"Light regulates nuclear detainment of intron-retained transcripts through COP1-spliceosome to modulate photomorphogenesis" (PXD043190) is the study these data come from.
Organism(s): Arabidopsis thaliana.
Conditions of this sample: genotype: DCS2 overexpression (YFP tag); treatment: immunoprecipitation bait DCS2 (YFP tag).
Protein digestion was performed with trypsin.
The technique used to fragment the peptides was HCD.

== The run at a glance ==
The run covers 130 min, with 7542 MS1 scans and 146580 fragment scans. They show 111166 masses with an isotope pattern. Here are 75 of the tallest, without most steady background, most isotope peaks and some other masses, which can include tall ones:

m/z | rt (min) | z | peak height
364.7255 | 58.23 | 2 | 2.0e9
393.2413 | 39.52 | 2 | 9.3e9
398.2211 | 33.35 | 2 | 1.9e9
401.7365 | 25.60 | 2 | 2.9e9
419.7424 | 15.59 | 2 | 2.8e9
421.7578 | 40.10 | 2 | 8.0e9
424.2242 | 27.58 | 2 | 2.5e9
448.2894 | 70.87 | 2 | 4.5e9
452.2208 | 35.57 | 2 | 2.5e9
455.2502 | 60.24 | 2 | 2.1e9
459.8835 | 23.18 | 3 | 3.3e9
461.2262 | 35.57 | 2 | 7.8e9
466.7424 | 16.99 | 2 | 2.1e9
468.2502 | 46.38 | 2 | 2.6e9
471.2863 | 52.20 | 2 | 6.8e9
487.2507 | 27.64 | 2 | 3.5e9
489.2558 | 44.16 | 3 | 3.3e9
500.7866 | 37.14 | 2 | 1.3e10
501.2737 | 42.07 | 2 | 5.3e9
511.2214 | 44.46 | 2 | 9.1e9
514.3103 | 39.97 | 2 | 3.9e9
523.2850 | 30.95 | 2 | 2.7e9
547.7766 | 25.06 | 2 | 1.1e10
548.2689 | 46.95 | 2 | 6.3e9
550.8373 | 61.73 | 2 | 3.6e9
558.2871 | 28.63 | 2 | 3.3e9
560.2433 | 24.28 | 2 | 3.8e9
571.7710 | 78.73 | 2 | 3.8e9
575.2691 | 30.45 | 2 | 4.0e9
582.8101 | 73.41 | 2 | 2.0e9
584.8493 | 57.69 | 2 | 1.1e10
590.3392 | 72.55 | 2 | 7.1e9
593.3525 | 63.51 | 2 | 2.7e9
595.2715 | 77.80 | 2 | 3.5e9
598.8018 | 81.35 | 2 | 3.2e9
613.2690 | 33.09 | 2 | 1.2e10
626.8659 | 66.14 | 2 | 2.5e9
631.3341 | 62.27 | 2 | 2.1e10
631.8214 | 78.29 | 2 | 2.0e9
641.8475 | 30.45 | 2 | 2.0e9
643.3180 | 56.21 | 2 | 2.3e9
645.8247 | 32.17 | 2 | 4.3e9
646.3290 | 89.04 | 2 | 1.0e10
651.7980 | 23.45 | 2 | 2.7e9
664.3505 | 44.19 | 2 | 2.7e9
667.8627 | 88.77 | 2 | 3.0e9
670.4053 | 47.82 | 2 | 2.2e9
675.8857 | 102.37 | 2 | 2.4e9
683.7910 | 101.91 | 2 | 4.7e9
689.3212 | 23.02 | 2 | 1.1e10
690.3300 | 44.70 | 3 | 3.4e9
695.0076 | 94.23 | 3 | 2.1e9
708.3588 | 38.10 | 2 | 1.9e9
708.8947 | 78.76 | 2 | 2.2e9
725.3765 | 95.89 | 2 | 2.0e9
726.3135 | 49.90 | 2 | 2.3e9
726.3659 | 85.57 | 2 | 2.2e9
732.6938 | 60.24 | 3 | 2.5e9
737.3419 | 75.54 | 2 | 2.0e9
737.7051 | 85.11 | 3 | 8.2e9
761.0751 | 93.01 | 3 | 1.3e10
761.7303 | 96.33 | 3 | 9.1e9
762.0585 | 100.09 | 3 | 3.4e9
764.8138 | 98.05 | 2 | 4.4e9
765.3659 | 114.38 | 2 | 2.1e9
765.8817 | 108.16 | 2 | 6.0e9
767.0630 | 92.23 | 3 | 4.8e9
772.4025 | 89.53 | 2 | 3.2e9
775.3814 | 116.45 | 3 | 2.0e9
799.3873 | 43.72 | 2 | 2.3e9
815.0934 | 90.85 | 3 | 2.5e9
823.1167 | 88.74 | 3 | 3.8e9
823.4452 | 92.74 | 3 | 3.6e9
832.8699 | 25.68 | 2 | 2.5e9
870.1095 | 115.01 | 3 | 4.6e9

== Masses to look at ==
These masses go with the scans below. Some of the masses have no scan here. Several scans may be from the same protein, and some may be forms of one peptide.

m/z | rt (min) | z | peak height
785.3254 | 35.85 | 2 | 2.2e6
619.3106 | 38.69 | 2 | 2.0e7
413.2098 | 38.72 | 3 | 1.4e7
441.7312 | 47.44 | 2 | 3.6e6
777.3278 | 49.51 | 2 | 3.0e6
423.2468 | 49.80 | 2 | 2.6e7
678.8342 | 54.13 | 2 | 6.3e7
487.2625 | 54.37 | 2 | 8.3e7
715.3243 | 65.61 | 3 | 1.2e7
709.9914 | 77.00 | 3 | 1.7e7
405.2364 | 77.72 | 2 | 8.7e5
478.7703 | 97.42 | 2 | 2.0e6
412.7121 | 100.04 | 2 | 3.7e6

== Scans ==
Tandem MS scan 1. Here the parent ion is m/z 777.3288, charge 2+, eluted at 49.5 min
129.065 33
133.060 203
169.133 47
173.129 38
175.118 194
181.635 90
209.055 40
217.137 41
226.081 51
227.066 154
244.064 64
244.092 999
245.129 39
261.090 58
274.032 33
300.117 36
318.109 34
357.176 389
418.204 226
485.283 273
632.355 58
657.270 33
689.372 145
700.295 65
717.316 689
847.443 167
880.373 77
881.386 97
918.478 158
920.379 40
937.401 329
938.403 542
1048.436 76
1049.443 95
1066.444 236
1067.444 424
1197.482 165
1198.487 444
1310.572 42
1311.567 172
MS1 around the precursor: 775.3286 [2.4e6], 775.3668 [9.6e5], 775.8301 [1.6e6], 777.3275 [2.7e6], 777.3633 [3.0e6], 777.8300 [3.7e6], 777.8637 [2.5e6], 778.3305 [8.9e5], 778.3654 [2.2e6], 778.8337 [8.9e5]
What each peak is: 175.118 [y1], 226.081 [b2-H2O], 227.066 [b2-NH3], 244.092 [b2], 261.090 [internal-ME], 300.117 [internal-PSD], 318.109 [internal-MEG], 357.176 [b3], 418.204 [y3], 700.295 [y6-NH3], 717.316 [y6], 880.373 [y7], 920.379 [y8-NH3], 937.401 [y8], 1048.436 [y9-H2O], 1049.443 [y9-H2O M+1], 1066.444 [y9], 1197.482 [y10], 1310.572 [y11]
Best candidate: DQLMEGYPSDQDR
Probability correct: 0.99
Competing matches: none found

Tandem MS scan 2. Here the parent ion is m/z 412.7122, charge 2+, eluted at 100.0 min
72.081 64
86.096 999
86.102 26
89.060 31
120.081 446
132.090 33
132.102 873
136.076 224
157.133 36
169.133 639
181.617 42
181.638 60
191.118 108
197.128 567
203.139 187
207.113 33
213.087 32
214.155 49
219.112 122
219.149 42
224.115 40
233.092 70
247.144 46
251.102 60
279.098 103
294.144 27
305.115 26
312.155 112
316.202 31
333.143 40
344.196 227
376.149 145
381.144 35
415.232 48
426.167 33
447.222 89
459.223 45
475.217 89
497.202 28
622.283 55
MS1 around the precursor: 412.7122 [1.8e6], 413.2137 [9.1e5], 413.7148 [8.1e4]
What each peak is: 72.081 [immonium V], 86.096 [immonium L/I], 120.081 [immonium F], 132.102 [y1], 136.076 [immonium Y], 169.133 [internal-PV-CO], 191.118 [internal-FA-CO], 197.128 [internal-PV], 203.139 [y2], 213.087 [internal-DP], 219.112 [internal-FA], 219.149 [internal-VF-CO], 247.144 [internal-VF], 251.102 [a2], 279.098 [b2], 312.155 [internal-DPV], 344.196 [internal-PVF], 376.149 [b3], 415.232 [internal-PVFA], 447.222 [a4], 459.223 [internal-DPVF], 475.217 [b4], 622.283 [b5]
Best candidate: YDPVFAL
Probability correct: 0.95
Competing matches: none found

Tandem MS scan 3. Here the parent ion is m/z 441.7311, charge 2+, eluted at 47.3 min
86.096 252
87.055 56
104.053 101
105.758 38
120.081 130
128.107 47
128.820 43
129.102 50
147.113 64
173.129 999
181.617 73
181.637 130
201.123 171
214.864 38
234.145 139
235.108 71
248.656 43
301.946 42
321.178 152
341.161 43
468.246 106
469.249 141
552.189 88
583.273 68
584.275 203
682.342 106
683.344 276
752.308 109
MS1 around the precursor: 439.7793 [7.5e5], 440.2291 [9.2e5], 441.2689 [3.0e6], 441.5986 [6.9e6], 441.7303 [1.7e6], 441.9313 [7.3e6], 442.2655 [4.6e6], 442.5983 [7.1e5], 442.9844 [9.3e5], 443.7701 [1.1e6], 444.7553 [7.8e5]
What each peak is: 86.096 [immonium L/I], 120.081 [immonium F], 129.102 [y1-H2O], 147.113 [y1], 173.129 [a2], 201.123 [b2], 234.145 [y2], 235.108 [internal-FS], 321.178 [y3], 468.246 [y4], 583.273 [y5], 682.342 [y6]
Best candidate: SLVDFSSK
Probability correct: 0.99
Competing matches: none found

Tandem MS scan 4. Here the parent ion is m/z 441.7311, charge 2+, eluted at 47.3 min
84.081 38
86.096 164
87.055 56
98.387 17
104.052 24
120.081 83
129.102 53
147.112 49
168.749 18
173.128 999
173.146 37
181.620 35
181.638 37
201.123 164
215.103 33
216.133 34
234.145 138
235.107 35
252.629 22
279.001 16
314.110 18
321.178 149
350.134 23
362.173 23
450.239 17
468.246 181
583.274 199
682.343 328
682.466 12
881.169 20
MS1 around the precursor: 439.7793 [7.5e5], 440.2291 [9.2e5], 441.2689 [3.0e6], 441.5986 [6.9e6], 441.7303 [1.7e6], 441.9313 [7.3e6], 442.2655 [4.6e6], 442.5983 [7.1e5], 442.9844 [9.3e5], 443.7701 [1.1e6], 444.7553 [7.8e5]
The same precursor as scan 3 and at about the same time. Recurring here: that scan's b2, y1, y2, y3, y4, y5 and y6.
What each peak is: 84.081 [immonium K-NH3], 86.096 [immonium L/I], 120.081 [immonium F], 129.102 [y1-H2O], 147.112 [y1], 173.128 [a2], 201.123 [b2], 215.103 [internal-VD], 216.133 [y2-H2O], 234.145 [y2], 235.107 [internal-FS], 321.178 [y3], 350.134 [internal-DFS], 362.173 [internal-VDF], 450.239 [y4-H2O], 468.246 [y4], 583.274 [y5], 682.343 [y6]
Best candidate: SLVDFSSK
Probability correct: 0.99
Competing matches: none found

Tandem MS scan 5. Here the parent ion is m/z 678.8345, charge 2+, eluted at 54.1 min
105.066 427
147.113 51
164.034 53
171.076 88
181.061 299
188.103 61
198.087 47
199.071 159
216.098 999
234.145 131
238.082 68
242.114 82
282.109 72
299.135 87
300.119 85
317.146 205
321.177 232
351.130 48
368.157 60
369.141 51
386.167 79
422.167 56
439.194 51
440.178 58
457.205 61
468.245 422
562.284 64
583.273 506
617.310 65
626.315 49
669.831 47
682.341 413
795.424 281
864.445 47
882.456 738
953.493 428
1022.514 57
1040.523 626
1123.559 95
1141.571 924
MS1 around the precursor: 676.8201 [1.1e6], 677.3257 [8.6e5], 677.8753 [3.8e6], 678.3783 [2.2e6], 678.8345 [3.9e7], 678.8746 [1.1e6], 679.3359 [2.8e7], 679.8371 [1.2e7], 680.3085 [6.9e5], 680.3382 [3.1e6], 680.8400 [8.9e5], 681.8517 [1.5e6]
Compared with scan 3, this peptide measures about 474.21 Da heavier. Recurring here: scan 3's y1, y2, y3, y4, y5 and y6.
What each peak is: 147.113 [y1], 188.103 [a2], 198.087 [b2-H2O], 199.071 [b2-NH3], 216.098 [b2], 234.145 [y2], 299.135 [b3-H2O], 300.119 [b3-NH3], 317.146 [b3], 321.177 [y3], 386.167 [b4-H2O], 457.205 [b5-H2O], 468.245 [y4], 562.284 [y11-H2O++], 583.273 [y5], 626.315 [y12-H2O++], 669.831 [precursor-H2O++], 682.341 [y6], 795.424 [y7], 864.445 [y8-H2O], 882.456 [y8], 953.493 [y9], 1022.514 [y10-H2O], 1040.523 [y10], 1123.559 [y11-H2O], 1141.571 [y11]
Best candidate: SQTSASLVDFSSK
Probability correct: 0.99
Competing matches: none found

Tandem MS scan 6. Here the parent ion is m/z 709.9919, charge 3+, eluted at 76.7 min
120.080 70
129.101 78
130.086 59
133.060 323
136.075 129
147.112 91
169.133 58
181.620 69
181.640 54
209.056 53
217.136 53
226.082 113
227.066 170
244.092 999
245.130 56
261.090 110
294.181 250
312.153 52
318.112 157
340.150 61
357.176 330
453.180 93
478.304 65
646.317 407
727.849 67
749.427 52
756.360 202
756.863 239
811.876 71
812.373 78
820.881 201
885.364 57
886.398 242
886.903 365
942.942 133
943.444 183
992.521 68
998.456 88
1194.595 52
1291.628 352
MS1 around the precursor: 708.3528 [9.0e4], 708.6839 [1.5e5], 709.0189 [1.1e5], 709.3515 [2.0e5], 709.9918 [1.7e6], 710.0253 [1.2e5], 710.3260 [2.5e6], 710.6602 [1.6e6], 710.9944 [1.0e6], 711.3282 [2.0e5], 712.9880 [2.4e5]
Relative to scan 1, the neutral mass is about 574.31 Da heavier. The peaks in common include that scan's b2 and b3. Moved by the same mass: scan 1's y1 to 749.427 (y6 here), y3 to 992.521 (y8 here), y6 to 1291.628 (y11 here).
What each peak is: 120.080 [immonium F], 129.101 [y1-H2O], 130.086 [y1-NH3], 136.075 [immonium Y], 147.112 [y1], 217.136 [internal-LM-CO], 226.082 [b2-H2O], 227.066 [b2-NH3], 244.092 [b2], 245.130 [internal-LM], 261.090 [internal-ME], 294.181 [y2], 318.112 [internal-MEG], 340.150 [b3-NH3], 357.176 [b3], 478.304 [y4], 646.317 [y11++], 727.849 [y12++], 749.427 [y6], 756.360 [y13++], 756.863 [y13++ M+1], 811.876 [y14-H2O++], 812.373 [y14-NH3++], 820.881 [y14++], 886.398 [y15++], 886.903 [y15++ M+1], 942.942 [y16++], 943.444 [y16++ M+1], 992.521 [y8], 998.456 [y17-NH3++], 1291.628 [y11]
Best candidate: DQLMEGYPSDQDRDAIFK
Probability correct: 0.99
Competing matches: none found

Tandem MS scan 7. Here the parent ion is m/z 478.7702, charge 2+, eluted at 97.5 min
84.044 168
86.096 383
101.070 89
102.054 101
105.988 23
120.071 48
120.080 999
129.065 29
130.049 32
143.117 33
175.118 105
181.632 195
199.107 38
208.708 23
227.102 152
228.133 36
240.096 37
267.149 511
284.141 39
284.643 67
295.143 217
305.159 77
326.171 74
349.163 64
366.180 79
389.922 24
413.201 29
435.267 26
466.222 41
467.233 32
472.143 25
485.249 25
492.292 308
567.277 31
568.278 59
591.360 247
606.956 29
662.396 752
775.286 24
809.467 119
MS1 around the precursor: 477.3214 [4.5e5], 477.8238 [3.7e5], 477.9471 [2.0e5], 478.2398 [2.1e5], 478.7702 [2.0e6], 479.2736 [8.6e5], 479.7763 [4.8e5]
What each peak is: 86.096 [immonium L/I], 120.080 [immonium F], 175.118 [y1], 228.133 [internal-AVG], 267.149 [a2], 295.143 [b2], 305.159 [y2-NH3], 366.180 [b3], 435.267 [y3], 492.292 [y4], 591.360 [y5], 662.396 [y6], 809.467 [y7]
Best candidate: FFAVGLFR
Probability correct: 0.99
Competing matches: none found

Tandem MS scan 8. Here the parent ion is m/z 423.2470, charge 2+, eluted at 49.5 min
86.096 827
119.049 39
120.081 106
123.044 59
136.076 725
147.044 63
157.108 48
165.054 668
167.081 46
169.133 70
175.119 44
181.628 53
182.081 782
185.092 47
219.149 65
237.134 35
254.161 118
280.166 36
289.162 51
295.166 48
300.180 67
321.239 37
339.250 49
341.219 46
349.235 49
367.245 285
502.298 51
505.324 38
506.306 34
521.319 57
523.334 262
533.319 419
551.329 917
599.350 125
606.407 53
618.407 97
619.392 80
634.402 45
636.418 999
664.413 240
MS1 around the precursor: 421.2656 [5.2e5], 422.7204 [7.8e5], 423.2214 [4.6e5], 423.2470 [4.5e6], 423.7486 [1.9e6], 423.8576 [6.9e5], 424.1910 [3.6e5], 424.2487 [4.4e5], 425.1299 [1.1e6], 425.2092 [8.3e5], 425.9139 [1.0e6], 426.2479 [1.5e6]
What each peak is: 86.096 [immonium L/I], 136.076 [immonium Y], 167.081 [internal-PS-H2O], 182.081 [y1], 185.092 [internal-PS], 237.134 [b2-NH3], 254.161 [b2], 295.166 [y2], 339.250 [a3], 349.235 [b3-H2O], 367.245 [b3], 523.334 [a5], 533.319 [b5-H2O], 551.329 [b5], 636.418 [a6], 664.413 [b6]
Best candidate: RPIPSIY
Probability correct: 0.95
Competing matches: none found

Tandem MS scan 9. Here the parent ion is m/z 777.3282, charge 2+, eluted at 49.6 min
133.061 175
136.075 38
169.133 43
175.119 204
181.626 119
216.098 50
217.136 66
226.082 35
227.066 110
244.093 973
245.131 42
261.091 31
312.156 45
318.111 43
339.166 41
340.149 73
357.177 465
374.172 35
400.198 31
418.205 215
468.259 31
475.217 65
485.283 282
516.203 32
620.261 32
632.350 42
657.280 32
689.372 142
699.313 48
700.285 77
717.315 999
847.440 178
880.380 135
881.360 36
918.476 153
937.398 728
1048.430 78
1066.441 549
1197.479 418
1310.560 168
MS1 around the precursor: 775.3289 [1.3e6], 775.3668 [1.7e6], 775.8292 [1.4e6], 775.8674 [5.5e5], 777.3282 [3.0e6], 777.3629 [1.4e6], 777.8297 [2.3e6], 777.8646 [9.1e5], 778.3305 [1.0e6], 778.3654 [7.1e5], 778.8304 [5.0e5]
Same precursor as scan 1 and at about the same time. Shared peaks include that scan's y1, y3, y6, y7, y8, y9, y10 and y11.
What each peak is: 136.075 [immonium Y], 175.119 [y1], 216.098 [a2], 217.136 [internal-LM-CO], 226.082 [b2-H2O], 227.066 [b2-NH3], 244.093 [b2], 245.131 [internal-LM], 261.091 [internal-ME], 318.111 [internal-MEG], 339.166 [b3-H2O], 340.149 [b3-NH3], 357.177 [b3], 374.172 [internal-LME], 400.198 [y3-H2O], 418.205 [y3], 516.203 [y4-NH3], 620.261 [y5], 700.285 [y6-NH3], 717.315 [y6], 880.380 [y7], 937.398 [y8], 1048.430 [y9-H2O], 1066.441 [y9], 1197.479 [y10], 1310.560 [y11]
Best candidate: DQLMEGYPSDQDR
Probability correct: 0.99
Competing matches: none found

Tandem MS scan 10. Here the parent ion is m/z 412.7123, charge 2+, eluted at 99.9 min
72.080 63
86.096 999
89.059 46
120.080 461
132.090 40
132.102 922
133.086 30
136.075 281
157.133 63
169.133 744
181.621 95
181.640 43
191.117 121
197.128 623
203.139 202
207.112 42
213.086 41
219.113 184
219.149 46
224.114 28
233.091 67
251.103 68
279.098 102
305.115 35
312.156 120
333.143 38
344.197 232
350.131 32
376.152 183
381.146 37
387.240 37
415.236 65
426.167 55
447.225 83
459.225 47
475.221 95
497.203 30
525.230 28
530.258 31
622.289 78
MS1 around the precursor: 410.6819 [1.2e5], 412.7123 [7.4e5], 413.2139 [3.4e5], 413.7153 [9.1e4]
Same precursor as scan 2 and at about the same time. The peaks in common include scan 2's b2, b3, b4, b5, y1 and y2.
What each peak is: 72.080 [immonium V], 86.096 [immonium L/I], 120.080 [immonium F], 132.102 [y1], 136.075 [immonium Y], 169.133 [internal-PV-CO], 191.117 [internal-FA-CO], 197.128 [internal-PV], 203.139 [y2], 213.086 [internal-DP], 219.113 [internal-FA], 251.103 [a2], 279.098 [b2], 312.156 [internal-DPV], 344.197 [internal-PVF], 376.152 [b3], 415.236 [internal-PVFA], 447.225 [a4], 459.225 [internal-DPVF], 475.221 [b4], 622.289 [b5]
Best candidate: YDPVFAL
Probability correct: 0.95
Competing matches: none found

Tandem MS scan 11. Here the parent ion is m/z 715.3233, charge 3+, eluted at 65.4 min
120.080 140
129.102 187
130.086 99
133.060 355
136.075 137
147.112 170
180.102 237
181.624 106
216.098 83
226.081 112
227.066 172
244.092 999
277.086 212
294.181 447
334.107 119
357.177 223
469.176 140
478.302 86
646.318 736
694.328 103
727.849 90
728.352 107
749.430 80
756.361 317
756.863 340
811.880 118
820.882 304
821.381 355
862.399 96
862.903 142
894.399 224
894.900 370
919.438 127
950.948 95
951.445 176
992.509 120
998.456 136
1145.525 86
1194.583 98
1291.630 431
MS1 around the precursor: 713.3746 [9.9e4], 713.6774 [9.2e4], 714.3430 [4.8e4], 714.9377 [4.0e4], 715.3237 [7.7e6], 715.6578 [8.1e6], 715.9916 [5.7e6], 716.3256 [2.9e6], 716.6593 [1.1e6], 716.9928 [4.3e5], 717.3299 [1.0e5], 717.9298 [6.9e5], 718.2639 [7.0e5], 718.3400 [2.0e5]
Against scan 6, the neutral mass is about 15.99 Da heavier. The peaks in common include that scan's y4, y6, y8, y11, y11++, y12++, y13++ and y14++. Moved by the same mass, divided by the ion's charge: scan 6's y15++ to 894.399, y16++ to 950.948.
What each peak is: 120.080 [immonium F], 129.102 [y1-H2O], 130.086 [y1-NH3], 136.075 [immonium Y], 147.112 [y1], 216.098 [a2], 226.081 [b2-H2O], 227.066 [b2-NH3], 244.092 [b2], 277.086 [internal-M(ox)E], 294.181 [y2], 334.107 [internal-M(ox)EG], 357.177 [b3], 478.302 [y4], 646.318 [y11++], 727.849 [y12++], 728.352 [y12++ M+1], 749.430 [y6], 756.361 [y13++], 756.863 [y13++ M+1], 811.880 [y14-H2O++], 820.882 [y14++], 821.381 [y14++ M+1], 862.399 [y15-CH4SO++], 862.903 [y15-CH4SO++ M+1], 894.399 [y15++], 894.900 [y15++ M+1], 950.948 [y16++], 951.445 [y16++ M+1], 992.509 [y8], 1194.583 [y10], 1291.630 [y11]
Best candidate: DQLM(ox)EGYPSDQDRDAIFK
Probability correct: 0.99
Competing matches: none found

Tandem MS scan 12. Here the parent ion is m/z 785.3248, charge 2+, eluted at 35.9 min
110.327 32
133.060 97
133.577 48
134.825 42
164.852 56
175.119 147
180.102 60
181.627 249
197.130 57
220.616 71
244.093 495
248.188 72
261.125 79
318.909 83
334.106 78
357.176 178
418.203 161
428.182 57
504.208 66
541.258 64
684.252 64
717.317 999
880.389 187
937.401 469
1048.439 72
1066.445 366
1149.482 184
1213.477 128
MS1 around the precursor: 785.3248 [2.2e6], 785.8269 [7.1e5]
Relative to scan 1, this peptide measures about 15.99 Da heavier. Recurring here: that scan's b2, b3, y1, y3, y6, y8 and y9. Shifted by that mass: that scan's y10 to 1213.477.
What each peak is: 175.119 [y1], 244.093 [b2], 261.125 [internal-LM(ox)], 334.106 [internal-M(ox)EG], 357.176 [b3], 418.203 [y3], 504.208 [b4], 717.317 [y6], 937.401 [y8], 1048.439 [y9-H2O], 1066.445 [y9], 1149.482 [y10-CH4SO], 1213.477 [y10]
Best candidate: DQLM(ox)EGYPSDQDR
Probability correct: 0.99
Competing matches: none found

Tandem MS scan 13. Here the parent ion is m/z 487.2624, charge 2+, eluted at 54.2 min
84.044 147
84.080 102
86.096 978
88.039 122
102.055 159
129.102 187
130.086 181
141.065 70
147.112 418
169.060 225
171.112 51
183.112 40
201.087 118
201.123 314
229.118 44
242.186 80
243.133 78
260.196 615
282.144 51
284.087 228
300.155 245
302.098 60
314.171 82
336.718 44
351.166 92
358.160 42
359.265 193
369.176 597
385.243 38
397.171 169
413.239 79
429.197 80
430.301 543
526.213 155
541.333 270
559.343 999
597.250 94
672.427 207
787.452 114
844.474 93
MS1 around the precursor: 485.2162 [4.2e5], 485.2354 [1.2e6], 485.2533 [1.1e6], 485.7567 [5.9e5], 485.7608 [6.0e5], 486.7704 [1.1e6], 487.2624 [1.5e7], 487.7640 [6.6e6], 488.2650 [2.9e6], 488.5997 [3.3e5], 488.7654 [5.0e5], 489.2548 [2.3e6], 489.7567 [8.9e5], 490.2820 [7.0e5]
What each peak is: 84.044 [immonium E-H2O], 84.080 [immonium K-NH3], 86.096 [immonium L/I], 88.039 [immonium D], 102.055 [a1], 129.102 [y1-H2O], 130.086 [y1-NH3], 147.112 [y1], 169.060 [b2-H2O], 171.112 [internal-AV], 201.087 [internal-EA], 201.123 [internal-DI-CO], 229.118 [internal-DI], 242.186 [y2-H2O], 243.133 [internal-IE], 260.196 [y2], 282.144 [internal-EAV-H2O], 284.087 [b3-H2O], 300.155 [internal-EAV], 302.098 [b3], 314.171 [internal-IEA], 336.718 [y6++], 358.160 [internal-DIE], 359.265 [y3], 397.171 [b4-H2O], 413.239 [internal-IEAV], 429.197 [internal-DIEA], 430.301 [y4], 526.213 [b5-H2O], 541.333 [y5-H2O], 559.343 [y5], 597.250 [b6-H2O], 672.427 [y6], 787.452 [y7], 844.474 [y8]
Best candidate: EGDIEAVLK
Probability correct: 0.99
Competing matches: none found

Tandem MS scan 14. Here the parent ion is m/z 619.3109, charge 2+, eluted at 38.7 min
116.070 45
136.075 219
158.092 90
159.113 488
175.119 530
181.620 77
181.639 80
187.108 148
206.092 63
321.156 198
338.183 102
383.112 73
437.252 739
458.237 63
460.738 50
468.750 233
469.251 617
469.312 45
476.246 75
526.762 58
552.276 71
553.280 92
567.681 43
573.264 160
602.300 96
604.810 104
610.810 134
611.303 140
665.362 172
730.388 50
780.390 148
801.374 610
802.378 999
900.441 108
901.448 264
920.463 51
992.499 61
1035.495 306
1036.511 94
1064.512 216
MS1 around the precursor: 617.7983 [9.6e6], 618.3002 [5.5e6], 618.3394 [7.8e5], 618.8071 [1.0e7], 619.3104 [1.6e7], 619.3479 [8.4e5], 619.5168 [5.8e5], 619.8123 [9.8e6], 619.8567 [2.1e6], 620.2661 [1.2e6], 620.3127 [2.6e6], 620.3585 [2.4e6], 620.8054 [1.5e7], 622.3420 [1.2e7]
What each peak is: 136.075 [immonium Y], 158.092 [y1-NH3], 159.113 [a2], 175.119 [y1], 187.108 [b2], 321.156 [y2-NH3], 338.183 [y2], 437.252 [y3], 458.237 [b4], 468.750 [y7++], 552.276 [y4], 573.264 [b5], 665.362 [y5], 780.390 [y6], 801.374 [b7], 900.441 [b8]
Best candidate: SVDRDLDVYR
Probability correct: 0.99
Competing matches: none found

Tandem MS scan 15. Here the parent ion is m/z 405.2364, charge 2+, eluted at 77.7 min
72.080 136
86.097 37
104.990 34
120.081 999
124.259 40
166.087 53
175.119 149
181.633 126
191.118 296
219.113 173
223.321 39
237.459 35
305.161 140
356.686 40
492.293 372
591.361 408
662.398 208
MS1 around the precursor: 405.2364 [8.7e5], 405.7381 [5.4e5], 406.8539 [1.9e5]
Compared with scan 7, the neutral mass is about 147.07 Da lighter. The peaks in common include scan 7's y1, y4, y5 and y6. Shifted by that mass: that scan's b3 to 219.113 (b2 here).
What each peak is: 72.080 [immonium V], 86.097 [immonium L/I], 120.081 [immonium F], 175.119 [y1], 191.118 [a2], 219.113 [b2], 305.161 [y2-NH3], 492.293 [y4], 591.361 [y5], 662.398 [y6]
Best candidate: FAVGLFR
Probability correct: 0.98
Competing matches: none found

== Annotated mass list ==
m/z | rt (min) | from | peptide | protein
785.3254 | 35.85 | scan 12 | DQLM(ox)EGYPSDQDR | THF1
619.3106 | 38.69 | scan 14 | SVDRDLDVYR | THF1
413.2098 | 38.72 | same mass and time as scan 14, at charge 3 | SVDRDLDVYR | THF1
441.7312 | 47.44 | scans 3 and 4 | SLVDFSSK | THF1
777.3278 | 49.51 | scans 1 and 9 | DQLMEGYPSDQDR | THF1
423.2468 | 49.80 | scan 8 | RPIPSIY | THF1
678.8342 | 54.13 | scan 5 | SQTSASLVDFSSK | THF1
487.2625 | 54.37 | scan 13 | EGDIEAVLK | THF1
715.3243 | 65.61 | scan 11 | DQLM(ox)EGYPSDQDRDAIFK | THF1
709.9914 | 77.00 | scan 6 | DQLMEGYPSDQDRDAIFK | THF1
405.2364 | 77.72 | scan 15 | FAVGLFR | THF1
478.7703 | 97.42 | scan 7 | FFAVGLFR | THF1
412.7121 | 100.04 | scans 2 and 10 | YDPVFAL | THF1

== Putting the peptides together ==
- Scans 1, 2, 3, 4, 5, 6, 7, 8, 9, 10, 11, 12, 13, 14 and 15: 10 peptides of Protein THYLAKOID FORMATION 1, chloroplastic (THF1, Q9SKT0). These scans cover residues 80-86, 108-114, 121-138, 164-185, 202-209 and 235-244 of its 300 residues.